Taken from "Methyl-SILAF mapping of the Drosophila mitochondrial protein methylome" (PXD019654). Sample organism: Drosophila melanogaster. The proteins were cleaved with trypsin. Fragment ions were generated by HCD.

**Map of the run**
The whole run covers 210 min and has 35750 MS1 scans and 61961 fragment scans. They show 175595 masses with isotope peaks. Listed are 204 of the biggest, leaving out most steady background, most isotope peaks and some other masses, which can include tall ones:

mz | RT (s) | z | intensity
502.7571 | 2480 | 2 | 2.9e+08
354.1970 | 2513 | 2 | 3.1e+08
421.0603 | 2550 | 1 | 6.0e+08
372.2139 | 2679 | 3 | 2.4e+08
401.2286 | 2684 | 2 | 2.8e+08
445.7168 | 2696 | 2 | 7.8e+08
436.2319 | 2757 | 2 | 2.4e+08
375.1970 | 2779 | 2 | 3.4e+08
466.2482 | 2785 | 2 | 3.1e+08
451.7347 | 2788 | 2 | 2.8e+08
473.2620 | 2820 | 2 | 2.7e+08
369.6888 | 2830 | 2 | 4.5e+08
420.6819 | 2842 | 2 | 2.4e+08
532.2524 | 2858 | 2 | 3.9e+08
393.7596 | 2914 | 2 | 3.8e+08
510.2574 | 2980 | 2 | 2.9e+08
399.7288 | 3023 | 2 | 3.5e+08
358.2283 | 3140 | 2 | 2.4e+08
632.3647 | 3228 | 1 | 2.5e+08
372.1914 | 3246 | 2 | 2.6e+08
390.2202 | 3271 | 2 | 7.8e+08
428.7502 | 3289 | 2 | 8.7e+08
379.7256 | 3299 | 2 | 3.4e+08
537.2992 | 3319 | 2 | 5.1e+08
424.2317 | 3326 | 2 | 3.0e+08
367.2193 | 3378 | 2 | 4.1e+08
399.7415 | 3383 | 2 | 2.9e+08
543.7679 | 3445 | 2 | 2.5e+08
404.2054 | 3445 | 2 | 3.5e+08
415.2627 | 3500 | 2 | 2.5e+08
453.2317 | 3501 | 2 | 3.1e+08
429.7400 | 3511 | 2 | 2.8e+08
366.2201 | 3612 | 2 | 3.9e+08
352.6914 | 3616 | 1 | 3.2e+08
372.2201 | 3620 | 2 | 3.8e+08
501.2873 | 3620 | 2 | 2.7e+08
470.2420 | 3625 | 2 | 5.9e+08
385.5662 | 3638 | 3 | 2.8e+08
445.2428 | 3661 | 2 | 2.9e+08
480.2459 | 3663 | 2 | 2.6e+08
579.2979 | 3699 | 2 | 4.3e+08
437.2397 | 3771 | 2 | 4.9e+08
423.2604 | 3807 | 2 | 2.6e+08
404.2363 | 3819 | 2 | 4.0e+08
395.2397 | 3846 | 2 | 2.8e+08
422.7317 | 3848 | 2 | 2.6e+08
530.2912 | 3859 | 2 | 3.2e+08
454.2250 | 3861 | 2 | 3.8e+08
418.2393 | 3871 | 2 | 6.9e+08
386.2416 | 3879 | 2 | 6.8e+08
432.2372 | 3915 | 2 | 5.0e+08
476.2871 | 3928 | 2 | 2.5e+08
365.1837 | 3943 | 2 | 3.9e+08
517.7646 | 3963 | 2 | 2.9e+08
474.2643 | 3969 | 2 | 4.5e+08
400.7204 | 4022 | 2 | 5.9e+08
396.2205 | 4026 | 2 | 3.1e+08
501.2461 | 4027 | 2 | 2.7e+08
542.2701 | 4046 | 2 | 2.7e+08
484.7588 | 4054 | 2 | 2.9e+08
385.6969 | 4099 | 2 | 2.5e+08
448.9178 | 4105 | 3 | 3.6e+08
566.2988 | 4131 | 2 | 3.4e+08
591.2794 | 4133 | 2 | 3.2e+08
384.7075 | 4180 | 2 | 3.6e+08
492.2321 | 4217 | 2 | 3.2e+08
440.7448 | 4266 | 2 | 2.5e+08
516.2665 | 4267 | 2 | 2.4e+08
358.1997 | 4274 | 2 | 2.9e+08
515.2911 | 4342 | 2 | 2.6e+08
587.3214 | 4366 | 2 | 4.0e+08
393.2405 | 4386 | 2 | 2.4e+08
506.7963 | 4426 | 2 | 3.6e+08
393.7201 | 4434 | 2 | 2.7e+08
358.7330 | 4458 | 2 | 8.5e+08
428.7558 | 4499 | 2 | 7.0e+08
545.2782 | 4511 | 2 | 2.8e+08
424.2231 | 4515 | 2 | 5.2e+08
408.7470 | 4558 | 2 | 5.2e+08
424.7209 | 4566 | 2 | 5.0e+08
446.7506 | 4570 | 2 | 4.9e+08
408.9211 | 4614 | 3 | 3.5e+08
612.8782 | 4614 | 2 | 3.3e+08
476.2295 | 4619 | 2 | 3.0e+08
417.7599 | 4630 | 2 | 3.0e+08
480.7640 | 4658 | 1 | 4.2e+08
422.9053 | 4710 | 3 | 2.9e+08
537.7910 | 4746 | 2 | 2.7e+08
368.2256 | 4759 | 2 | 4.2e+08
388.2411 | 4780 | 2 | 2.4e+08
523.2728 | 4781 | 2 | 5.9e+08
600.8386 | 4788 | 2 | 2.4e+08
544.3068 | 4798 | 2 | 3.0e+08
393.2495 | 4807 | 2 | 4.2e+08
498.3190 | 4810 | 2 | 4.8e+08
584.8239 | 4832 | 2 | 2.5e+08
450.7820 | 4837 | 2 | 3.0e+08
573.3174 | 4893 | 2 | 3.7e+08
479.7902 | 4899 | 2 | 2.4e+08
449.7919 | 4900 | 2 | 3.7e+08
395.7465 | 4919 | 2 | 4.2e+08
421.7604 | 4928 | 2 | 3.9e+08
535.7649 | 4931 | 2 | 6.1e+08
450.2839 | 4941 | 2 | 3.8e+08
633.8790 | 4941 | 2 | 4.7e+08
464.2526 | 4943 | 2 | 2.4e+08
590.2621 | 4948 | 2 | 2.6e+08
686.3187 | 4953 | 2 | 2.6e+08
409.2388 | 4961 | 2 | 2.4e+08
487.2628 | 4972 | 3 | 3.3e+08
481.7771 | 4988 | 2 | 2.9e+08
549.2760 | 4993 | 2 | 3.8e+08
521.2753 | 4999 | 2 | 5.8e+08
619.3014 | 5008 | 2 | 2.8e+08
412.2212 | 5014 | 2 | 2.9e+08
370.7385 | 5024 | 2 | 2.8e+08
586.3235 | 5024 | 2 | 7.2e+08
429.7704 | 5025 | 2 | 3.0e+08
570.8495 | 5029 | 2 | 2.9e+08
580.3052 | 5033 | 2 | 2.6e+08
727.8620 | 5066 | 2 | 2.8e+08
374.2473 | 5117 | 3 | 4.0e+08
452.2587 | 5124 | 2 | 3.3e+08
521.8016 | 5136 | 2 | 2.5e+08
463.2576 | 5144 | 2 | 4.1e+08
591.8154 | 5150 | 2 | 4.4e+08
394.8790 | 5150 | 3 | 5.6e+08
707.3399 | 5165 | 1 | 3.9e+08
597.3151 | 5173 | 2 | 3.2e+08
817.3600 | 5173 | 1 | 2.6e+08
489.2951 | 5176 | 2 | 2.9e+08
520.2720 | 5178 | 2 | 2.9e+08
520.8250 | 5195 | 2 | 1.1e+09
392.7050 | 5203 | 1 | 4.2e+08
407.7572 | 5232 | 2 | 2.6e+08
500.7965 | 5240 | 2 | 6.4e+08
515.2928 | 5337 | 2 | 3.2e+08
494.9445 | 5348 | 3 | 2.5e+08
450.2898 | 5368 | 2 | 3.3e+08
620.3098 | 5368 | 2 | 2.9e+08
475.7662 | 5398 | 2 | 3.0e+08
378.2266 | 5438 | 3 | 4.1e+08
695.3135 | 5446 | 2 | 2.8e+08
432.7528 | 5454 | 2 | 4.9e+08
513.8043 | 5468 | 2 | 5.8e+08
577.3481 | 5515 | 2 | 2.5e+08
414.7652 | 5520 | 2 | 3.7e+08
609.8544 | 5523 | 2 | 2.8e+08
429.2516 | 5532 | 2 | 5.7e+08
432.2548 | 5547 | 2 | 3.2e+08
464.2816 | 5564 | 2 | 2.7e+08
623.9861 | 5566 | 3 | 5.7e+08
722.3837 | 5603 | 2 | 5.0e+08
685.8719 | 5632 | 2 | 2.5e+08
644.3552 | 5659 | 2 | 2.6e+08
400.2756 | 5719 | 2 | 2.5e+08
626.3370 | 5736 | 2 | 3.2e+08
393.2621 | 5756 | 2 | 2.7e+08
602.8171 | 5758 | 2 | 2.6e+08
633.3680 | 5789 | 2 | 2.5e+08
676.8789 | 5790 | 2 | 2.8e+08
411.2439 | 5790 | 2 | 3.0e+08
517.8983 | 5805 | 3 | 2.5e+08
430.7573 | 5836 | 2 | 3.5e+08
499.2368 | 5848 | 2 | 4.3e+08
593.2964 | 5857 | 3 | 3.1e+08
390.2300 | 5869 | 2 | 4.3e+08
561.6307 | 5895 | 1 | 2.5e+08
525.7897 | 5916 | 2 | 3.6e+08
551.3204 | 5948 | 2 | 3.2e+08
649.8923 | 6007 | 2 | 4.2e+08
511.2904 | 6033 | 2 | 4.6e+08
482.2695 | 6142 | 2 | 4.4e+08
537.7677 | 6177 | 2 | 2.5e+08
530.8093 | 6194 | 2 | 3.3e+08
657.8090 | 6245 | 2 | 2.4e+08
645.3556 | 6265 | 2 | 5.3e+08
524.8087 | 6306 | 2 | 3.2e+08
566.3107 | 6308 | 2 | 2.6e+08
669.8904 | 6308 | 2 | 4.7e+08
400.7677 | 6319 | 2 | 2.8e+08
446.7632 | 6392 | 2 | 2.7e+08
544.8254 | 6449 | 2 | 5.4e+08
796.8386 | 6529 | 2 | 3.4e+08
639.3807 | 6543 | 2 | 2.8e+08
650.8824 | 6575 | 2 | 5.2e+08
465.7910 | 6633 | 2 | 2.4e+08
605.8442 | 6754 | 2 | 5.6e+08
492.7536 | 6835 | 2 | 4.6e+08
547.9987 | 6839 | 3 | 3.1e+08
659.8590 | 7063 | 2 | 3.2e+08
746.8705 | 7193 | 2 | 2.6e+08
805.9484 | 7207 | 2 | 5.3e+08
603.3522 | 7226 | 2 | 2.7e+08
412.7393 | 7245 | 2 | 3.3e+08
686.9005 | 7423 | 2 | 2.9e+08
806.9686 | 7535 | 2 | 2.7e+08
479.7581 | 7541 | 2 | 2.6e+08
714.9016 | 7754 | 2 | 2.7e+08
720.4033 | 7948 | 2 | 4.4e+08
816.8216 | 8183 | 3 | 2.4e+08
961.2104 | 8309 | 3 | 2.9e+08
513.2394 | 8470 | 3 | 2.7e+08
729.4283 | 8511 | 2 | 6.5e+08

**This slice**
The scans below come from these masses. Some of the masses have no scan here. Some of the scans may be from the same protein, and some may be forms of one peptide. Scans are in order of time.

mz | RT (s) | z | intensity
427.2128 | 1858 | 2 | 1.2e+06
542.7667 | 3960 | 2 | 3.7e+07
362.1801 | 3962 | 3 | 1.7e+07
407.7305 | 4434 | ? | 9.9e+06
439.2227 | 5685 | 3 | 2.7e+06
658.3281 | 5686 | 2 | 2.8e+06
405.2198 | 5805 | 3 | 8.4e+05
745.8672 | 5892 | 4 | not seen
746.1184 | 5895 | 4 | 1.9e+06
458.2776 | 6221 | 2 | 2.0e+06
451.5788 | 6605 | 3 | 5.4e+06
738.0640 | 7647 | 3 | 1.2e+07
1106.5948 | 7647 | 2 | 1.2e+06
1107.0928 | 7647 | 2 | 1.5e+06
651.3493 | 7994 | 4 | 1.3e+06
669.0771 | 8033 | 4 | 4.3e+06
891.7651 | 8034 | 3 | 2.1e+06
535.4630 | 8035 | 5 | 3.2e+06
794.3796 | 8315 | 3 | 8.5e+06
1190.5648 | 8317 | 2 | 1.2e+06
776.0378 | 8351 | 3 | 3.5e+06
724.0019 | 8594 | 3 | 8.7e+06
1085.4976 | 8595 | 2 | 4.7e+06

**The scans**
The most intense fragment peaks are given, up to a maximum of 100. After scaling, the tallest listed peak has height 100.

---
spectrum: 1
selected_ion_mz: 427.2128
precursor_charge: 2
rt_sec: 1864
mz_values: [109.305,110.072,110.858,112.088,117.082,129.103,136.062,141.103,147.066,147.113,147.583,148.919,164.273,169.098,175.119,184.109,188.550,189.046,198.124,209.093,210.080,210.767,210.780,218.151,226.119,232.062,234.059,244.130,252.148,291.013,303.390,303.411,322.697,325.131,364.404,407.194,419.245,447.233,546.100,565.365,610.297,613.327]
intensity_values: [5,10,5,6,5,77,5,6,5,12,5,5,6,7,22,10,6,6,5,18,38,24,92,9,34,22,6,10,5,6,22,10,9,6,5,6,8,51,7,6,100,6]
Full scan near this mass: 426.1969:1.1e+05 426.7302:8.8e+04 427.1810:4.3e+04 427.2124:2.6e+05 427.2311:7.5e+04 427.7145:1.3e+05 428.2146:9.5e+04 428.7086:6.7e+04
Ions assigned:
  610.297 y5
  447.233 y4
  226.119 b2-H2O
  175.119 y1
  244.130 b2
  112.088 imm. R-NH3
  407.194 b3
Suggested sequence: DKYGSQR
Reliability: favoured, 80%
Competing matches: -
Protein: 2-oxoisovalerate dehydrogenase subunit beta, mitochondrial (CG17691-RE, H0RNB9), if the peptide is right

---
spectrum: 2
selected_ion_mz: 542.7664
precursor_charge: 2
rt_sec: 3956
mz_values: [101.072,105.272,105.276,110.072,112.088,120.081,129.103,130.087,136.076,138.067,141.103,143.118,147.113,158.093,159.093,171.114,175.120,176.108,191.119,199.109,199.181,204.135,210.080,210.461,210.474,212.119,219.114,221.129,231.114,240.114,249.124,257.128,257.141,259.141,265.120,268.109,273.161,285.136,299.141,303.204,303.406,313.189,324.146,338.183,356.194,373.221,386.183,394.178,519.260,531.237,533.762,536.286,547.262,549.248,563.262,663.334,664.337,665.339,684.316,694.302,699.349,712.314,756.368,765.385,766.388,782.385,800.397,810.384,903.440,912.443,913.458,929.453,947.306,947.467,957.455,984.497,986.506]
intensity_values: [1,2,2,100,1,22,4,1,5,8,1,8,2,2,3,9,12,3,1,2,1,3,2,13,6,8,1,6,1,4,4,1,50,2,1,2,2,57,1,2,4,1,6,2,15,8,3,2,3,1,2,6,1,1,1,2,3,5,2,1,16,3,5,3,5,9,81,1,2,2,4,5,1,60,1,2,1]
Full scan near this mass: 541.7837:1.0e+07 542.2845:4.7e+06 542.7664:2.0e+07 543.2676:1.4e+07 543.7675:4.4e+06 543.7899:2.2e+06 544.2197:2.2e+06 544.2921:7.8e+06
Ions assigned:
  110.072 imm. H
  800.397 y6
  947.467 y7
  285.136 b2
  257.141 a2
  120.081 imm. F
  699.349 y5
  356.194 y3-NH3
  175.120 y1
  171.114 PT-CO internal
  782.385 y6-H2O
  373.221 y3
  536.286 y4
  221.129 FT-CO internal
  929.453 y7-H2O
  136.076 imm. Y
  249.124 FT internal
  712.314 b5
  386.183 b3
  519.260 y4-NH3
  533.762 parent-H2O++
  199.109 PT internal
  259.141 y2-NH3
  684.316 a5
  158.093 y1-NH3
  231.114 FT-H2O internal
  549.248 b4
  265.120 TY internal
  531.237 b4-H2O
  694.302 b5-H2O
  112.088 imm. R-NH3
Suggested sequence: HFTYYPTR
Reliability: secure, 99%
Competing matches: -
Protein: 2-oxoisovalerate dehydrogenase subunit beta, mitochondrial (CG17691-RE, H0RNB9)

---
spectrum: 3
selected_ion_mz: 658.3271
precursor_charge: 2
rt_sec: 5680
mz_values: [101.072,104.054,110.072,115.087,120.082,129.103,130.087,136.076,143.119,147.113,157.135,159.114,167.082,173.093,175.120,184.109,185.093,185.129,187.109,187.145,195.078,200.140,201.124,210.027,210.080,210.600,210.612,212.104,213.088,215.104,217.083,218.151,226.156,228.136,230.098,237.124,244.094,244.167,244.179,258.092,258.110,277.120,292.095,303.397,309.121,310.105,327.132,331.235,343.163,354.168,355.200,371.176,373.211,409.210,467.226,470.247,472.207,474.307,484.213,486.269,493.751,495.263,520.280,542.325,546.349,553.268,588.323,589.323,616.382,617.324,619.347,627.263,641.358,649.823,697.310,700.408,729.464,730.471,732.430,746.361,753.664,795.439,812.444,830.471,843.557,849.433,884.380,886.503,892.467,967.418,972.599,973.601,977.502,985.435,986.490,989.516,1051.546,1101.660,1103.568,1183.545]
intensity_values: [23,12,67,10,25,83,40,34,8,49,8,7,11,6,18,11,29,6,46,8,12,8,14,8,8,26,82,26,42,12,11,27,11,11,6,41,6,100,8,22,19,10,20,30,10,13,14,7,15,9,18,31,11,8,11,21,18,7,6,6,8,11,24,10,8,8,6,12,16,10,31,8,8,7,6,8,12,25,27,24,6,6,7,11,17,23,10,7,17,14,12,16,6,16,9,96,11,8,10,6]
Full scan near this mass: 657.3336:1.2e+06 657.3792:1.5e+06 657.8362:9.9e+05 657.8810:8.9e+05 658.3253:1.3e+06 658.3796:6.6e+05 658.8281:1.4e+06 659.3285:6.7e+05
Ions assigned:
  244.167 y2
  989.516 y8
  129.103 y1-H2O
  147.113 y1
  213.088 b2
  130.087 y1-NH3
  619.347 y5
  371.176 PC[Carbamidomethyl]I internal
  185.093 a2
  732.430 y6
  120.082 imm. F
  746.361 PC[Carbamidomethyl]IVFE internal
  520.280 y4
  470.247 PC[Carbamidomethyl]IV internal
  355.200 y3-H2O
  892.467 y7
  327.132 b3
  310.105 b3-NH3
  195.078 b2-H2O
  495.263 y8++
  226.156 y2-H2O
  373.211 y3
  1103.568 y9
  309.121 b3-H2O
Suggested sequence: DPNPC[Carbamidomethyl]IVFEPK
Reliability: secure, 99%
Competing matches: -
Protein: 2-oxoisovalerate dehydrogenase subunit beta, mitochondrial (CG17691-RE, H0RNB9)
Probably mixed in: DVQEIIAAAQKK, charge 2, m/z 657.38; its peaks: b2 215.104, b3 343.163, b4 472.207, y4 474.307, y6 616.382, y7 729.464

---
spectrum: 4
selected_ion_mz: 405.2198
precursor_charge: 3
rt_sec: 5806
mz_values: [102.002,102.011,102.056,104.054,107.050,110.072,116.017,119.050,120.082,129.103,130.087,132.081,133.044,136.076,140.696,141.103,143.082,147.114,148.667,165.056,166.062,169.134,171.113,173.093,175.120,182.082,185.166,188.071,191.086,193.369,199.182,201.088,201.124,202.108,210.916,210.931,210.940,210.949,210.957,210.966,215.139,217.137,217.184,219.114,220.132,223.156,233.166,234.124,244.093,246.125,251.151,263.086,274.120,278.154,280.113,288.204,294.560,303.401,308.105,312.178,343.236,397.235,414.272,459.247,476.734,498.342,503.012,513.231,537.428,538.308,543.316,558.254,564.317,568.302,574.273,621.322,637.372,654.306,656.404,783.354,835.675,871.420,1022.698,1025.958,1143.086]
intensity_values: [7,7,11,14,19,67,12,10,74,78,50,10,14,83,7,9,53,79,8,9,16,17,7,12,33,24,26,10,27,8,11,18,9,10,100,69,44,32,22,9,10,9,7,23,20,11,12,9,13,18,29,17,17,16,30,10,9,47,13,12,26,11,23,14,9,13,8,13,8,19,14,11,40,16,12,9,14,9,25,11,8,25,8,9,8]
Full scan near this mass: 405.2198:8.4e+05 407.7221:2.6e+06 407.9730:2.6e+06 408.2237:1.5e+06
Ions assigned:
  147.114 y1
  129.103 y1-H2O
  120.082 imm. F
  110.072 imm. H
  130.087 y1-NH3
  280.113 a2
  343.236 y3
  656.404 y6
  871.420 b7
  414.272 y4
  133.044 a1
  543.316 y5
  308.105 b2
  397.235 y7++
  558.254 b4
  102.056 imm. E
Suggested sequence: C[Carbamidomethyl]FLHLEAPVK
Reliability: secure, 99%
Competing matches: -
Protein: 2-oxoisovalerate dehydrogenase subunit beta, mitochondrial (CG17691-RE, H0RNB9)

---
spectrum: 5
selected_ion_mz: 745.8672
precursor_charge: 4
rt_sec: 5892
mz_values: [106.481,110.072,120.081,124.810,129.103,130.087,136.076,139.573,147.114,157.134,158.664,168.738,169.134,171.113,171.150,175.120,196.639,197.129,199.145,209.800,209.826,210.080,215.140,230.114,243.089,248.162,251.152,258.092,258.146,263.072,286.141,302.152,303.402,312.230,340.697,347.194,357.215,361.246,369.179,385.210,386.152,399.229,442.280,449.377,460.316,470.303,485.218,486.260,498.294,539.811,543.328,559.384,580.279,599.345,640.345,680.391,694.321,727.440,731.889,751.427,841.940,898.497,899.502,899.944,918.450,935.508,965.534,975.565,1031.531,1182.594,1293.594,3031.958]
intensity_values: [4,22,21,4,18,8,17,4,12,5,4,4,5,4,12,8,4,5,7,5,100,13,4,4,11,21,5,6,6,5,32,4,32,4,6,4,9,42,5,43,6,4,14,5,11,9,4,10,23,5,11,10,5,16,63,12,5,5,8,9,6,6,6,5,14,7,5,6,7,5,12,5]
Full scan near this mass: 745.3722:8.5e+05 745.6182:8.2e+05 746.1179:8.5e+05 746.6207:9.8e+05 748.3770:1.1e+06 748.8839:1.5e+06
Ions assigned:
  110.072 imm. H
  120.081 imm. F
  136.076 imm. Y
  442.280 y4
  680.391 y6
  543.328 y5
  751.427 y7
  175.120 y1
  899.502 y8 iso1
  898.497 y8
  340.697 y6++
  197.129 b2
  169.134 a2
  485.218 b5
Suggested sequence: VPC[Carbamidomethyl]GAVGHGALYHSQSPEAYFAHTPGLR at M+1
Reliability: probable, 85%
Competing matches: VPC[Carbamidomethyl]GAVGHGALYHSQ[Deamidated]SPEAYFAHTPGLR (outside chance, 5%)
The 1 Da shift has two readings: isotope or deamidation.
Protein: 2-oxoisovalerate dehydrogenase subunit beta, mitochondrial (CG17691-RE, H0RNB9)

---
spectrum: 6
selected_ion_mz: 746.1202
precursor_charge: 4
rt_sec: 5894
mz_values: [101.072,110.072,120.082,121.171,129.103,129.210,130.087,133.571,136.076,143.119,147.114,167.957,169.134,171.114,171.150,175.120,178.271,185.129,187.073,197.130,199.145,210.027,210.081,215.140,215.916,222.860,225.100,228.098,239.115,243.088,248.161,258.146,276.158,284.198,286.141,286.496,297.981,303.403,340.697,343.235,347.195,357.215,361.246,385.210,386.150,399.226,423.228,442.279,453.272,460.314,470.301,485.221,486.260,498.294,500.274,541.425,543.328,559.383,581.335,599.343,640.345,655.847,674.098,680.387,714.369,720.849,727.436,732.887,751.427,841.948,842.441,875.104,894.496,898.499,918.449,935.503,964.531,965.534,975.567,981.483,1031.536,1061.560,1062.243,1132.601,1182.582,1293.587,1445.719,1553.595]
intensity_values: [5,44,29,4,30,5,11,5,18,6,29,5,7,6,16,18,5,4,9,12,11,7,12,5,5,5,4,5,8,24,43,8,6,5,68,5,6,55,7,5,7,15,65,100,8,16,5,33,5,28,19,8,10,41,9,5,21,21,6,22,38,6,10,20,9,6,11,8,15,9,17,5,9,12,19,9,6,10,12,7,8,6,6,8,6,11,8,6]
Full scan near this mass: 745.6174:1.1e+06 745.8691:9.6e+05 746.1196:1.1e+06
Ions assigned:
  110.072 imm. H
  442.279 y4
  120.082 imm. F
  543.328 y5
  680.387 y6
  136.076 imm. Y
  175.120 y1
  751.427 y7
  898.499 y8
  197.130 b2
  714.369 y13-H2O++
  1132.601 y10
  1445.719 y13
  386.150 PC[Carbamidomethyl]GA internal
  485.221 b5
  169.134 a2
  340.697 y6++
  1061.560 y9
  720.849 y27++++
  1182.582 b12
  101.072 imm. Q
  875.104 y25+++
Suggested sequence: VPC[Carbamidomethyl]GAVGHGALYHSQSPEAYFAHTPGLR at M+2
Reliability: probable, 90%
Competing matches: -
Protein: 2-oxoisovalerate dehydrogenase subunit beta, mitochondrial (CG17691-RE, H0RNB9)

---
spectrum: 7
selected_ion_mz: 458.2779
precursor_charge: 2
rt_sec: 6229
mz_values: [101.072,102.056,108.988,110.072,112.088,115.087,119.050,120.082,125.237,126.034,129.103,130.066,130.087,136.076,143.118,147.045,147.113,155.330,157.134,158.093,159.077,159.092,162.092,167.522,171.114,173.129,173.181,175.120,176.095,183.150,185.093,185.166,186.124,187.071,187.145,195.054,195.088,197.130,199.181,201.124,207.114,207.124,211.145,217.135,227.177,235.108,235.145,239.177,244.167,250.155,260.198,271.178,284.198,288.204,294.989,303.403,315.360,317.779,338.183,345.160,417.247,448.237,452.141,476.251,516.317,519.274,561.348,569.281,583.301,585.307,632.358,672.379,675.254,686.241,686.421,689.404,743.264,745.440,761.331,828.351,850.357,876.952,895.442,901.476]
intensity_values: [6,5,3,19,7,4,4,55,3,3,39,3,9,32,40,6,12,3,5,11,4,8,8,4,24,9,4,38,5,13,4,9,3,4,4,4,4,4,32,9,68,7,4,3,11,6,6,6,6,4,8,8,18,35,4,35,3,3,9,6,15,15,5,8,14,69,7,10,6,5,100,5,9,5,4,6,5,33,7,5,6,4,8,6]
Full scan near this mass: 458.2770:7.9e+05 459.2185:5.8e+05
Ions assigned:
  632.358 y5
  519.274 y4
  143.118 a2
  175.120 y1
  288.204 y2
  745.440 y6
  171.114 b2
  284.198 b3
  448.237 y3
  158.093 y1-NH3
  271.178 y2-NH3
  112.088 imm. R-NH3
  345.160 LAC[Carbamidomethyl] internal
Suggested sequence: GLILAC[Carbamidomethyl]IR
Reliability: secure, 99%
Competing matches: -
Protein: 2-oxoisovalerate dehydrogenase subunit beta, mitochondrial (CG17691-RE, H0RNB9)

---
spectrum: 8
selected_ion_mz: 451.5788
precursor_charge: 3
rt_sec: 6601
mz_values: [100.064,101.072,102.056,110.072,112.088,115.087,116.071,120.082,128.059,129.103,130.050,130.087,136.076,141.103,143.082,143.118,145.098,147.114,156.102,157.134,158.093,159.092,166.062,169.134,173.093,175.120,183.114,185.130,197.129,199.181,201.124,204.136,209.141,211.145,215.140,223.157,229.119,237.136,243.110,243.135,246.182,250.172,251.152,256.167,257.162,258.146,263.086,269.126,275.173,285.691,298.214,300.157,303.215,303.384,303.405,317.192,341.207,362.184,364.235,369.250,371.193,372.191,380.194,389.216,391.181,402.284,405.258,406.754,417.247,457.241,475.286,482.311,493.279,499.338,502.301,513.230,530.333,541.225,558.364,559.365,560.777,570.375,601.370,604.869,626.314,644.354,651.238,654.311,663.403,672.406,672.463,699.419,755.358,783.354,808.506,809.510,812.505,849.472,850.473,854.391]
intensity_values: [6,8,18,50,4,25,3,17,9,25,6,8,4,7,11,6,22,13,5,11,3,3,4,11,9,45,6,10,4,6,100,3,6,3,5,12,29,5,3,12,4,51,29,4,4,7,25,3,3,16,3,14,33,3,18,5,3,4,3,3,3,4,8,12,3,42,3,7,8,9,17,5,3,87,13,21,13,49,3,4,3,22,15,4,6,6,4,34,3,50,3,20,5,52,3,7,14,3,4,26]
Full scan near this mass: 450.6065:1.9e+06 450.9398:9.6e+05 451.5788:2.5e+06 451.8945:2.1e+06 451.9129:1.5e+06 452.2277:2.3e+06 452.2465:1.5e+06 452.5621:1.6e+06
Ions assigned:
  499.338 y4
  783.354 b6
  250.172 y4++
  110.072 imm. H
  541.225 b4
  175.120 y1
  402.284 y3
  654.311 b5
  303.215 y2
  251.152 LH internal
  854.391 b7
  263.086 a2
  570.375 y5
  513.230 a4
  699.419 y6
  102.056 imm. E
  120.082 imm. F
  475.286 y8++
  285.691 y5++
  812.505 y7
  243.135 LE internal
  223.157 LH-CO internal
  169.134 PV-CO internal
  380.194 HLE internal
  406.754 y7++
  626.314 a5
  755.358 a6
  215.140 LE-CO internal
  317.192 y8+++
  482.311 y4-NH3
  112.088 imm. R-NH3
  197.129 PV internal
  362.184 HLE-H2O internal
  341.207 y6-H2O++
  493.279 LHLE internal
  158.093 y1-NH3
  364.235 LHL internal
Suggested sequence: C[Pyro-carbamidomethyl]FLHLEAPVKR
Reliability: favoured, 70%
Competing matches: -
Protein: 2-oxoisovalerate dehydrogenase subunit beta, mitochondrial (CG17691-RE, H0RNB9), if the peptide is right

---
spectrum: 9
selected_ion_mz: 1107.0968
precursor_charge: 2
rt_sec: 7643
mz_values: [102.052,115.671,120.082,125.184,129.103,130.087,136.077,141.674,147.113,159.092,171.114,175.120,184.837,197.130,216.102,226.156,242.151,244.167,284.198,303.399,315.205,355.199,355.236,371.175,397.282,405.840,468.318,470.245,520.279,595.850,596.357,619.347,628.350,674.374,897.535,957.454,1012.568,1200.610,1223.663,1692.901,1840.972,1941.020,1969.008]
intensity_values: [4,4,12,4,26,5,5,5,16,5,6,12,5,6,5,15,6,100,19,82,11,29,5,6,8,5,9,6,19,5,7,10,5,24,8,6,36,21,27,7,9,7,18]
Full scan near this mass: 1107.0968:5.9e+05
Ions assigned:
  244.167 y2
  1012.568 b9
  355.199 y3-H2O
  1223.663 b11
  129.103 y1-H2O
  1200.610 y10
  284.198 b3
  520.279 y4
  1969.008 b17
  147.113 y1
  226.156 y2-H2O
  120.082 imm. F
  619.347 y5
  468.318 b5
  897.535 b8
  397.282 b4
  1692.901 b15
  1941.020 a17
  171.114 b2
  470.245 PC[Carbamidomethyl]IV internal
  371.175 PC[Carbamidomethyl]I internal
  628.350 b6
  130.087 y1-NH3
Suggested sequence: GLILAC[Carbamidomethyl]IRDPNPC[Carbamidomethyl]IVFEPK at M+1
Reliability: secure, 99%
Competing matches: -
Protein: 2-oxoisovalerate dehydrogenase subunit beta, mitochondrial (CG17691-RE, H0RNB9)

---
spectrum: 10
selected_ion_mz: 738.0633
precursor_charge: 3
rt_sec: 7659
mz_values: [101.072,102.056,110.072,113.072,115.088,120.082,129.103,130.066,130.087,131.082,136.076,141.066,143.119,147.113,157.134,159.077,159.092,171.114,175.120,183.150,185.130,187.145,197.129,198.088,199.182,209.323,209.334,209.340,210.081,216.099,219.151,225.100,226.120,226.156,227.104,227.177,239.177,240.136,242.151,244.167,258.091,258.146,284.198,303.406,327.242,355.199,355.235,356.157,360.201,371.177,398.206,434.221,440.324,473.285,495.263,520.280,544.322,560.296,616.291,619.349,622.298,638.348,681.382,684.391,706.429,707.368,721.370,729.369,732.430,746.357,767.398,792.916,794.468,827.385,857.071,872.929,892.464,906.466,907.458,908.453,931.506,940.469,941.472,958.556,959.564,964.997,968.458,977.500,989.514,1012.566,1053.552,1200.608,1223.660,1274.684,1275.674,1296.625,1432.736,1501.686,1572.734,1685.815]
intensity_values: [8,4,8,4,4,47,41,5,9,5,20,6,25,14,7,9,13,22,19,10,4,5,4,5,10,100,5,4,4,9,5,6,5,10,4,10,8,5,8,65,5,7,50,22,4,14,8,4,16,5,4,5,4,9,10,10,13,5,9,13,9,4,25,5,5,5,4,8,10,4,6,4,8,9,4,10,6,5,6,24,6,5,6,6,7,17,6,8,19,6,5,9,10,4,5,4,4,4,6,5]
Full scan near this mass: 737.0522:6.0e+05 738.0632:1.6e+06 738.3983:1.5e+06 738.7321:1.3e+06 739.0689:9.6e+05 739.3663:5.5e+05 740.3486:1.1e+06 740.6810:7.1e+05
Relative to scan 3, this peptide measures about 896.53 Da heavier. The peaks in common include scan 3's y1, y2, y4, y5, y6, y7, y8 and y8++. Shifted by that mass: scan 3's b3 to 1223.660 (b11 here).
Ions assigned:
  244.167 y2
  284.198 b3
  120.082 imm. F
  129.103 y1-H2O
  143.119 a2
  908.453 y15++
  171.114 b2
  989.514 y8
  964.997 y16++
  147.113 y1
  355.199 y3-H2O
  619.349 y5
  520.280 y4
  226.156 y2-H2O
  732.430 y6
  872.929 y14++
  1223.660 b11
  495.263 y8++
  1200.608 y10
  130.087 y1-NH3
  892.464 y7
  1012.566 b9
  371.177 PC[Carbamidomethyl]I internal
  102.056 imm. E
  746.357 PC[Carbamidomethyl]IVFE internal
  792.916 y13++
Suggested sequence: GLILAC[Carbamidomethyl]IRDPNPC[Carbamidomethyl]IVFEPK
Reliability: secure, 99%
Competing matches: -
Protein: 2-oxoisovalerate dehydrogenase subunit beta, mitochondrial (CG17691-RE, H0RNB9)

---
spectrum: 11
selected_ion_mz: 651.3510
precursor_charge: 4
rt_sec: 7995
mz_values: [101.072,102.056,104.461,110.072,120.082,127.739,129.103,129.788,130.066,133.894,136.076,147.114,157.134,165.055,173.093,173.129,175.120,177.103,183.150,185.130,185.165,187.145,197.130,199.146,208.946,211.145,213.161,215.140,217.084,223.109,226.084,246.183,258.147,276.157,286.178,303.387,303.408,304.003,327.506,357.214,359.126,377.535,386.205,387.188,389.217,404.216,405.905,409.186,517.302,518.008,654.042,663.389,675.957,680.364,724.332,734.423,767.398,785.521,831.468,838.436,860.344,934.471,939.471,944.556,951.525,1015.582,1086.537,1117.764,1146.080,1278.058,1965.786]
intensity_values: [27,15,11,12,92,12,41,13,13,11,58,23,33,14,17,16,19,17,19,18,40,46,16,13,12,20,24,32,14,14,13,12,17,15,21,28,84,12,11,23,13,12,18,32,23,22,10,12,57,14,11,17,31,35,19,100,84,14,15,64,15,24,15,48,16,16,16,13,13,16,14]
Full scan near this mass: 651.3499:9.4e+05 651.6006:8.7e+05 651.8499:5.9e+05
Ions assigned:
  734.423 b7
  120.082 imm. F
  767.398 y6
  838.436 y7
  136.076 imm. Y
  517.302 y4
  944.556 b9
  187.145 LT-CO internal
  129.103 y1-H2O
  185.165 a2
  680.364 y5
  157.134 IA-CO internal
  387.188 y3-NH3
  215.140 LT internal
  101.072 imm. Q
  934.471 y17++
  213.161 b2
  147.114 y1
  404.216 y3
  211.145 PL internal
  183.150 PL-CO internal
  185.130 IA internal
  386.205 y3-H2O
  663.389 b6
  258.147 y2-H2O
  951.525 y8
  197.130 LT-H2O internal
  102.056 imm. E
  276.157 y2
  217.084 SE internal
  110.072 imm. H
  409.186 AHEA internal
Suggested sequence: VIIAHEAPLTQGFGSELASYIQEK at M+1
Reliability: secure, 99%
Competing matches: -
Protein: 2-oxoisovalerate dehydrogenase subunit beta, mitochondrial (CG17691-RE, H0RNB9)

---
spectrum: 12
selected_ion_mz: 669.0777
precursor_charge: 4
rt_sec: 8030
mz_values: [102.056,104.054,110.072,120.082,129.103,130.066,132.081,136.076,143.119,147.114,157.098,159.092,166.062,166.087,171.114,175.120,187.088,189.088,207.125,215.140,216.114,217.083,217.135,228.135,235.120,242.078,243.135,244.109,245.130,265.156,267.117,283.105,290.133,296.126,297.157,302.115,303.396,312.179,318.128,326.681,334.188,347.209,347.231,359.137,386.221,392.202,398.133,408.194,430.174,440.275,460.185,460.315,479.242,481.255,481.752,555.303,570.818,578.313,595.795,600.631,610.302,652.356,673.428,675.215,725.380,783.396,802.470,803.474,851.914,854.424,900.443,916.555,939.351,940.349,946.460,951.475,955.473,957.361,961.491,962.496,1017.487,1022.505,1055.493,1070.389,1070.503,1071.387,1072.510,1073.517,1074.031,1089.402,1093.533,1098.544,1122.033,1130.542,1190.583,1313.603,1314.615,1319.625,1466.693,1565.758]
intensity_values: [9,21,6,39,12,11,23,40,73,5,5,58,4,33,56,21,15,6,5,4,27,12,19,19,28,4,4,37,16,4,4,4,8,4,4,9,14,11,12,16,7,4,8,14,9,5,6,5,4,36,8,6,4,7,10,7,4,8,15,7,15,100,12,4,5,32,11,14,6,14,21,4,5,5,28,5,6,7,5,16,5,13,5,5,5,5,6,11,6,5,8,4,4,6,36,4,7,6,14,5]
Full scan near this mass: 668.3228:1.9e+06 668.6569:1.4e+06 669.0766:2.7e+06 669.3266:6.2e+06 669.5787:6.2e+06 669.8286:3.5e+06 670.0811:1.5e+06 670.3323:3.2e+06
Ions assigned:
  652.356 y5
  143.119 a2
  159.092 imm. W
  171.114 b2
  136.076 imm. Y
  120.082 imm. F
  244.109 GW internal
  440.275 y3
  1190.583 y9
  783.396 y6
  235.120 PH internal
  946.460 y7
  216.114 GW-CO internal
  104.054 imm. M
  900.443 y14++
  175.120 y1
  217.135 PF-CO internal
  228.135 b3
  326.681 y5++
  245.130 PF internal
  595.795 y9++
  610.302 PHVFE internal
  1466.693 y11
  359.137 GWD internal
  1022.505 y16++
  217.083 DT internal
  312.179 y2
  102.056 imm. E
  302.115 WD internal
  578.313 PFPHV internal
  460.185 GWDT internal
  1093.533 y8
  334.188 PHV internal
  555.303 y4
  481.255 FPHV internal
  600.631 y14+++
  110.072 imm. H
  1319.625 y10
  851.914 y13++
  189.088 DT-CO internal
  1130.542 y18++
  1565.758 y12
  408.194 PFY internal
  207.125 PH-CO internal
  392.202 y6++
  725.380 PFPHVF internal
  479.242 PFPH internal
  430.174 AGWD internal
  1122.033 y18-NH3++
Suggested sequence: VAGWDTPFPHVFEPFYMPDKHR
Reliability: secure, 99%
Competing matches: -
Protein: 2-oxoisovalerate dehydrogenase subunit beta, mitochondrial (CG17691-RE, H0RNB9)

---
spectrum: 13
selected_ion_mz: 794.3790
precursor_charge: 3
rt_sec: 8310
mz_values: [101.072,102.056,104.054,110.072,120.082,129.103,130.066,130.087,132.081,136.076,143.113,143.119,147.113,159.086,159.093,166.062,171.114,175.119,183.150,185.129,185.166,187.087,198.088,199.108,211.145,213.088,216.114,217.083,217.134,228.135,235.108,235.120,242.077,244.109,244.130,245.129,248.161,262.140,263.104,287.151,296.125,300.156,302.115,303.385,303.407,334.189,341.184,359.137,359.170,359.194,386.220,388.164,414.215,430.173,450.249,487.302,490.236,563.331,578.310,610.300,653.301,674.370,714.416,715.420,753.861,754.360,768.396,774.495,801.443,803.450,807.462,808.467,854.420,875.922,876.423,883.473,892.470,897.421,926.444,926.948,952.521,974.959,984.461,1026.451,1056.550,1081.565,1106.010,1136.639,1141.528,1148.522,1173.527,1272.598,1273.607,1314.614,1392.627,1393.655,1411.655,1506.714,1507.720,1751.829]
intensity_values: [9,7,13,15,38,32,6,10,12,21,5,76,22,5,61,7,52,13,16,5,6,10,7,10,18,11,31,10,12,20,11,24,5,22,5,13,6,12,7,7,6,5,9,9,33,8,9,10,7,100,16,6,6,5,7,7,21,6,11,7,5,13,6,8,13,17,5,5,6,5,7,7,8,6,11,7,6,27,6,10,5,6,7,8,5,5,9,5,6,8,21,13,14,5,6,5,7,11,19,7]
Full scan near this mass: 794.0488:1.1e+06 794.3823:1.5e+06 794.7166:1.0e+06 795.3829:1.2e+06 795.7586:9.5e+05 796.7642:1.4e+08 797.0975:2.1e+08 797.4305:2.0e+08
Ions assigned:
  359.194 y3
  143.119 a2
  159.093 imm. W
  171.114 b2
  120.082 imm. F
  129.103 y1-H2O
  216.114 GW-CO internal
  897.421 y7
  235.120 PH internal
  244.109 GW internal
  147.113 y1
  490.236 y4
  136.076 imm. Y
  1173.527 y9
  228.135 b3
  1507.720 y12 iso1
  754.360 y12++ iso1
  386.220 a4
  110.072 imm. H
  1273.607 y10 iso1
  753.861 y12++
  104.054 imm. M
  245.129 PF internal
  1272.598 y10
  262.140 y2
  217.134 PF-CO internal
  876.423 y14++ iso1
  578.310 PFPHV internal
  1506.714 y12
  213.088 PD internal
  217.083 DT internal
  199.108 TP internal
  130.087 y1-NH3
  926.948 y15++ iso1
  359.137 GWD internal
  341.184 y3-H2O
  302.115 WD internal
  334.189 PHV internal
  610.300 PHVFE internal
  102.056 imm. E
  875.922 y14++
  926.444 y15++
  414.215 b4
  1392.627 y11-NH3
  974.959 y16-H2O++
  653.301 y5
  430.173 AGWD internal
  244.130 y2-H2O
Suggested sequence: VAGWDTPFPHVFEPFYMPDK at M+1
Reliability: secure, 99%
Competing matches: -
Protein: 2-oxoisovalerate dehydrogenase subunit beta, mitochondrial (CG17691-RE, H0RNB9)

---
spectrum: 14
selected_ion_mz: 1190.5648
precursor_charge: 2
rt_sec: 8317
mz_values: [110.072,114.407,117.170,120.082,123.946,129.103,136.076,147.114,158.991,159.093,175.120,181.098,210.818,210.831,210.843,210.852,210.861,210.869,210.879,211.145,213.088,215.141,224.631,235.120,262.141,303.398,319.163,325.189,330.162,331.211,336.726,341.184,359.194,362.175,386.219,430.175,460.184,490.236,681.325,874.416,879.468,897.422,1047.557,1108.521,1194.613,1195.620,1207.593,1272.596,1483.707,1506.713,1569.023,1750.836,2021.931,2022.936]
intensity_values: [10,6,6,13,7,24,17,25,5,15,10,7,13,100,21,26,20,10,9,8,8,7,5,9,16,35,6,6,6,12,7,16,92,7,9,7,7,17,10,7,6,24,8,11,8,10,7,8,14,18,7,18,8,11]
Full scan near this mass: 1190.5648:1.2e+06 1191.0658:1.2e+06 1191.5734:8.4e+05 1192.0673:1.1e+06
Against scan 12, the neutral mass is about 293.17 Da lighter. Shifted by that mass: that scan's y3 to 147.114 (y1 here), y4 to 262.141 (y2 here), y5 to 359.194 (y3 here), y6 to 490.236 (y4 here), y9 to 897.422 (y7 here).
Ions assigned:
  359.194 y3
  147.114 y1
  129.103 y1-H2O
  897.422 y7
  1750.836 y14
  1506.713 y12
  136.076 imm. Y
  490.236 y4
  262.141 y2
  341.184 y3-H2O
  159.093 imm. W
  1483.707 b13
  120.082 imm. F
  2022.936 b17 iso1
  1108.521 b10
  110.072 imm. H
  235.120 PH internal
  1272.596 y10
  213.088 PD internal
  2021.931 b17
  874.416 b8
  1207.593 b11
  430.175 AGWD internal
  460.184 GWDT internal
Suggested sequence: VAGWDTPFPHVFEPFYMPDK
Reliability: probable, 90%
Competing matches: -
Protein: 2-oxoisovalerate dehydrogenase subunit beta, mitochondrial (CG17691-RE, H0RNB9)

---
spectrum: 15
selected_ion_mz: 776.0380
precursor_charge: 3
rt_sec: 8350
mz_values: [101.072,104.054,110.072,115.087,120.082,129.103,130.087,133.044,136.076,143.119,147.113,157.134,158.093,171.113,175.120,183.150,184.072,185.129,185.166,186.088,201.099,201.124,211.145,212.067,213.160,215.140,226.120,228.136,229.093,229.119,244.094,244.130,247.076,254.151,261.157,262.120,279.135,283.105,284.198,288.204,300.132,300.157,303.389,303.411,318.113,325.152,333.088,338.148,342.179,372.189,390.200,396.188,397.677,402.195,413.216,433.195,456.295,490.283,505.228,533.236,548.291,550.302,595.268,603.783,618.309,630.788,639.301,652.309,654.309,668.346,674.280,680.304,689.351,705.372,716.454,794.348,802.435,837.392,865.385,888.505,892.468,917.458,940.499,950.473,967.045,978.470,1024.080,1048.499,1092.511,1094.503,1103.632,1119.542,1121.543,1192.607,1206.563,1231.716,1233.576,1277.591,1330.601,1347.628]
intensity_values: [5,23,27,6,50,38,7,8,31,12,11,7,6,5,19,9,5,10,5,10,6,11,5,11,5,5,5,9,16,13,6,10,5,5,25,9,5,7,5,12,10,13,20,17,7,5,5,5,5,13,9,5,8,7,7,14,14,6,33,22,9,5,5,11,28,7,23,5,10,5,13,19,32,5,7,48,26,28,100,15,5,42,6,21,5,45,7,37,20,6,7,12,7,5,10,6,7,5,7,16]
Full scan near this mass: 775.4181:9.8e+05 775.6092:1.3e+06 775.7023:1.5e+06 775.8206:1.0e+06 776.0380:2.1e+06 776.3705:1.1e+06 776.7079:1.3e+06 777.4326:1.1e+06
Ions assigned:
  865.385 b7
  120.082 imm. F
  794.348 b6
  978.470 b8
  917.458 y8
  129.103 y1-H2O
  1048.499 y9
  505.228 y4
  689.351 y6
  618.309 y5
  837.392 a7
  802.435 y7
  261.157 y2
  639.301 b11++
  104.054 imm. M
  533.236 b4
  950.473 a8
  1092.511 b9
  680.304 b5
  229.093 NN internal
  1347.628 y12
  433.195 b7++
  372.189 y3-H2O
  300.157 DLA internal
  229.119 DL internal
  1119.542 y10
  603.783 b10++
  201.124 DL-CO internal
  147.113 y1
  186.088 NA internal
  244.130 y2-NH3
  300.132 NNA internal
  1206.563 b10
  185.129 AI internal
  262.120 FN internal
  390.200 y3
  228.136 IN internal
  397.677 b6++
  157.134 AI-CO internal
  1233.576 y11
  130.087 y1-NH3
  630.788 b11-NH3++
  402.195 b3
  413.216 NAIN internal
  318.113 AMD internal
  1330.601 y12-NH3
  244.094 EN internal
  201.099 NN-CO internal
  158.093 NA-CO internal
  1277.591 b11
  652.309 a5
  342.179 INN internal
  247.076 MD internal
  595.268 b10-NH3++
Suggested sequence: RMNMFNAINNAMDLALDENK at M+1
Reliability: secure, 99%
Competing matches: -
Protein: 2-oxoisovalerate dehydrogenase subunit beta, mitochondrial (CG17691-RE, H0RNB9)

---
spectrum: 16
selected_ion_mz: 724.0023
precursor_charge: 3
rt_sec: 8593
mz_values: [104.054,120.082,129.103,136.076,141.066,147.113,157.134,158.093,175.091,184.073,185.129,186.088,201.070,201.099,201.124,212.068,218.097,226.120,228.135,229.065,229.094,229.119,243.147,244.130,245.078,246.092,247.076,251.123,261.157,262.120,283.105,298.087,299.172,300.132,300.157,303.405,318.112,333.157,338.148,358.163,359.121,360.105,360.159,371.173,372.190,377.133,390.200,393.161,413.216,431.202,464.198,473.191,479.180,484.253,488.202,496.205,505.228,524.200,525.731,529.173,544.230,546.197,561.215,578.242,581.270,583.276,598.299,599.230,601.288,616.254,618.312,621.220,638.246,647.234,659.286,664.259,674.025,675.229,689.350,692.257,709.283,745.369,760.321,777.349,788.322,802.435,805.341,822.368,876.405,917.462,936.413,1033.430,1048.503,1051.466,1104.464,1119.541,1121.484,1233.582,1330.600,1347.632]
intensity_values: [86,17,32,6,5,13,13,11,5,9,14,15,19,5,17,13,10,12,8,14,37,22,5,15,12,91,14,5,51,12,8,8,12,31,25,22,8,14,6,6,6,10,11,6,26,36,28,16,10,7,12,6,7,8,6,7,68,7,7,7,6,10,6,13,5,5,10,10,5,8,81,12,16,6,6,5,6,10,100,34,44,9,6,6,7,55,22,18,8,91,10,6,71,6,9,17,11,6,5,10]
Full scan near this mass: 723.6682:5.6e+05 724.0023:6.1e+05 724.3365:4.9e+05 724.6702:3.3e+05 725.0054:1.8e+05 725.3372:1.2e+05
Ions assigned:
  689.350 y6
  917.462 y8
  246.092 b2
  104.054 imm. M
  618.312 y5
  1048.503 y9
  505.228 y4
  802.435 y7
  261.157 y2
  709.283 b6
  229.094 NN internal
  377.133 b3
  692.257 b6-NH3
  129.103 y1-H2O
  300.132 NNA internal
  390.200 y3
  372.190 y3-H2O
  300.157 DLA internal
  805.341 b7-NH3
  229.119 DL internal
  822.368 b7
  120.082 imm. F
  201.124 DL-CO internal
  1119.541 y10
  393.161 NMF internal
  638.246 b5
  244.130 y2-NH3
  186.088 NA internal
  247.076 MD internal
  185.129 AI internal
  333.157 FNA internal
  229.065 b2-NH3
  157.134 AI-CO internal
  147.113 y1
  621.220 b5-NH3
  262.120 FN internal
  299.172 NAI internal
  464.198 MFNA internal
  245.078 DE internal
  158.093 NA-CO internal
  360.159 MDL internal
  1121.484 b10
  936.413 b8
  1347.632 y12
  413.216 NAIN internal
  360.105 b3-NH3
  218.097 a2
  1104.464 b10-NH3
  228.135 IN internal
  318.112 AMD internal
  524.200 b4
  496.205 a4
  488.202 y4-NH3
  1033.430 b9-NH3
  358.163 LDE internal
  1233.582 y11
  359.121 b3-H2O
  1330.600 y12-NH3
  601.288 y5-NH3
  201.099 NN-CO internal
  243.147 y2-H2O
Suggested sequence: MNMFNAINNAMDLALDENK at M+1
Reliability: secure, 99%
Competing matches: -
Protein: 2-oxoisovalerate dehydrogenase subunit beta, mitochondrial (CG17691-RE, H0RNB9)

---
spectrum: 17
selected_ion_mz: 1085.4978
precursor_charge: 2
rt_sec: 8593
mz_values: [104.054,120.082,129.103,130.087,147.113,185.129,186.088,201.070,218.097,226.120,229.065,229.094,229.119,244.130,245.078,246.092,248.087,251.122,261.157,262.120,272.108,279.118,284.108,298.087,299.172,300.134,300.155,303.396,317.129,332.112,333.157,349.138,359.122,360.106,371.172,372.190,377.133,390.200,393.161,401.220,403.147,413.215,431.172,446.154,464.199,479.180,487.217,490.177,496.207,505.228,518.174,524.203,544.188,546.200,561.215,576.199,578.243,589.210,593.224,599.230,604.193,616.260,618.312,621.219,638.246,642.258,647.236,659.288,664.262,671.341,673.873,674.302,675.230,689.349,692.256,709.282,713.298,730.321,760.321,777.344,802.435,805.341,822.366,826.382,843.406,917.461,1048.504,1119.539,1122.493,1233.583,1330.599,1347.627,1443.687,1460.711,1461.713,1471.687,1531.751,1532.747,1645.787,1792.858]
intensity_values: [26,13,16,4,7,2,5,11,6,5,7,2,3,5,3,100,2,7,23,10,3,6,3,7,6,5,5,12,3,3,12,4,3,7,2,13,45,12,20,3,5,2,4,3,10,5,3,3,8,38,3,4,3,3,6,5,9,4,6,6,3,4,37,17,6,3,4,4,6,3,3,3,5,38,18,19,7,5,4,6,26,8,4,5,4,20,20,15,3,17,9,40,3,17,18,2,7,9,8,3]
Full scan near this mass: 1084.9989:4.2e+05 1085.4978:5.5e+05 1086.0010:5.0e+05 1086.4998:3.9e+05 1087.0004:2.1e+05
Ions assigned:
  246.092 b2
  377.133 b3
  1347.627 y12
  689.349 y6
  505.228 y4
  618.312 y5
  802.435 y7
  104.054 imm. M
  261.157 y2
  393.161 NMF internal
  1048.504 y9
  917.461 y8
  709.282 b6
  692.256 b6-NH3
  1461.713 y13 iso1
  1460.711 y13
  1233.583 y11
  621.219 b5-NH3
  129.103 y1-H2O
  1119.539 y10
  372.190 y3-H2O
  120.082 imm. F
  390.200 y3
  333.157 FNA internal
  262.120 FN internal
  464.199 MFNA internal
  1330.599 y12-NH3
  1532.747 y14 iso1
  805.341 b7-NH3
  1645.787 y15
  496.207 a4
  229.065 b2-NH3
  1531.751 y14
  251.122 MF-CO internal
  147.113 y1
  360.106 b3-NH3
  218.097 a2
  279.118 MF internal
  638.246 b5
  299.172 NAI internal
  186.088 NA internal
  300.155 DLA internal
  300.134 NNA internal
  244.130 y2-NH3
  349.138 a3
  524.203 b4
  431.172 NNAM internal
  822.366 b7
  130.087 y1-NH3
  359.122 b3-H2O
  229.119 DL internal
  317.129 NAM internal
  245.078 DE internal
  1443.687 y13-NH3
  487.217 y4-H2O
  1792.858 y16
  671.341 y6-H2O
  229.094 NN internal
  185.129 AI internal
  413.215 NAIN internal
Suggested sequence: MNMFNAINNAMDLALDENK at M+1
Reliability: secure, 99%
Competing matches: -
Protein: 2-oxoisovalerate dehydrogenase subunit beta, mitochondrial (CG17691-RE, H0RNB9)

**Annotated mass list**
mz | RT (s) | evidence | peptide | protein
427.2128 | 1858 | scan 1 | DKYGSQR (uncertain) | 2-oxoisovalerate dehydrogenase subunit beta, mitochondrial (H0RNB9), if the peptide is right
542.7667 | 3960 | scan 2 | HFTYYPTR | 2-oxoisovalerate dehydrogenase subunit beta, mitochondrial (H0RNB9)
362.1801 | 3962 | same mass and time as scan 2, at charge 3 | HFTYYPTR | 2-oxoisovalerate dehydrogenase subunit beta, mitochondrial (H0RNB9)
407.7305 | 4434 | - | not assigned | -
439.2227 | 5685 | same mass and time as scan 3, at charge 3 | DPNPC[Carbamidomethyl]IVFEPK | 2-oxoisovalerate dehydrogenase subunit beta, mitochondrial (H0RNB9)
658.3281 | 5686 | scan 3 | DPNPC[Carbamidomethyl]IVFEPK | 2-oxoisovalerate dehydrogenase subunit beta, mitochondrial (H0RNB9)
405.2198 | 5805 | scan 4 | C[Carbamidomethyl]FLHLEAPVK | 2-oxoisovalerate dehydrogenase subunit beta, mitochondrial (H0RNB9)
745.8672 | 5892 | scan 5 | VPC[Carbamidomethyl]GAVGHGALYHSQSPEAYFAHTPGLR at M+1 | 2-oxoisovalerate dehydrogenase subunit beta, mitochondrial (H0RNB9)
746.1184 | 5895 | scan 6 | VPC[Carbamidomethyl]GAVGHGALYHSQSPEAYFAHTPGLR at M+2 | 2-oxoisovalerate dehydrogenase subunit beta, mitochondrial (H0RNB9)
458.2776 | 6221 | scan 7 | GLILAC[Carbamidomethyl]IR | 2-oxoisovalerate dehydrogenase subunit beta, mitochondrial (H0RNB9)
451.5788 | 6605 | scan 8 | C[Pyro-carbamidomethyl]FLHLEAPVKR (uncertain) | 2-oxoisovalerate dehydrogenase subunit beta, mitochondrial (H0RNB9), if the peptide is right
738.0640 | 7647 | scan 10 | GLILAC[Carbamidomethyl]IRDPNPC[Carbamidomethyl]IVFEPK | 2-oxoisovalerate dehydrogenase subunit beta, mitochondrial (H0RNB9)
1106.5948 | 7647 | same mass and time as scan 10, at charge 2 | GLILAC[Carbamidomethyl]IRDPNPC[Carbamidomethyl]IVFEPK | 2-oxoisovalerate dehydrogenase subunit beta, mitochondrial (H0RNB9)
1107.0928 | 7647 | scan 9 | GLILAC[Carbamidomethyl]IRDPNPC[Carbamidomethyl]IVFEPK at M+1 | 2-oxoisovalerate dehydrogenase subunit beta, mitochondrial (H0RNB9)
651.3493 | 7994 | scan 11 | VIIAHEAPLTQGFGSELASYIQEK at M+1 | 2-oxoisovalerate dehydrogenase subunit beta, mitochondrial (H0RNB9)
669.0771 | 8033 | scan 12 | VAGWDTPFPHVFEPFYMPDKHR | 2-oxoisovalerate dehydrogenase subunit beta, mitochondrial (H0RNB9)
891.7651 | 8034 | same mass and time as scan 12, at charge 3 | VAGWDTPFPHVFEPFYMPDKHR | 2-oxoisovalerate dehydrogenase subunit beta, mitochondrial (H0RNB9)
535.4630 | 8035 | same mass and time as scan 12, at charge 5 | VAGWDTPFPHVFEPFYMPDKHR | 2-oxoisovalerate dehydrogenase subunit beta, mitochondrial (H0RNB9)
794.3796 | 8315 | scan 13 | VAGWDTPFPHVFEPFYMPDK at M+1 | 2-oxoisovalerate dehydrogenase subunit beta, mitochondrial (H0RNB9)
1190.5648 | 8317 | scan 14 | VAGWDTPFPHVFEPFYMPDK | 2-oxoisovalerate dehydrogenase subunit beta, mitochondrial (H0RNB9)
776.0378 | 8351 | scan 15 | RMNMFNAINNAMDLALDENK at M+1 | 2-oxoisovalerate dehydrogenase subunit beta, mitochondrial (H0RNB9)
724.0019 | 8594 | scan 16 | MNMFNAINNAMDLALDENK at M+1 | 2-oxoisovalerate dehydrogenase subunit beta, mitochondrial (H0RNB9)
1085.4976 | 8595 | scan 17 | MNMFNAINNAMDLALDENK at M+1 | 2-oxoisovalerate dehydrogenase subunit beta, mitochondrial (H0RNB9)

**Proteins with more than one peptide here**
- Scans 2, 3, 4, 5, 6, 7, 9, 10, 11, 12, 13, 14, 15, 16 and 17: 11 peptides of 2-oxoisovalerate dehydrogenase subunit beta, mitochondrial (CG17691-RE, H0RNB9). These scans cover residues 56-63, 69-88, 183-210, 222-240, 324-357 and 359-380 of its 391 residues. Scans 1 and 8 may belong here too.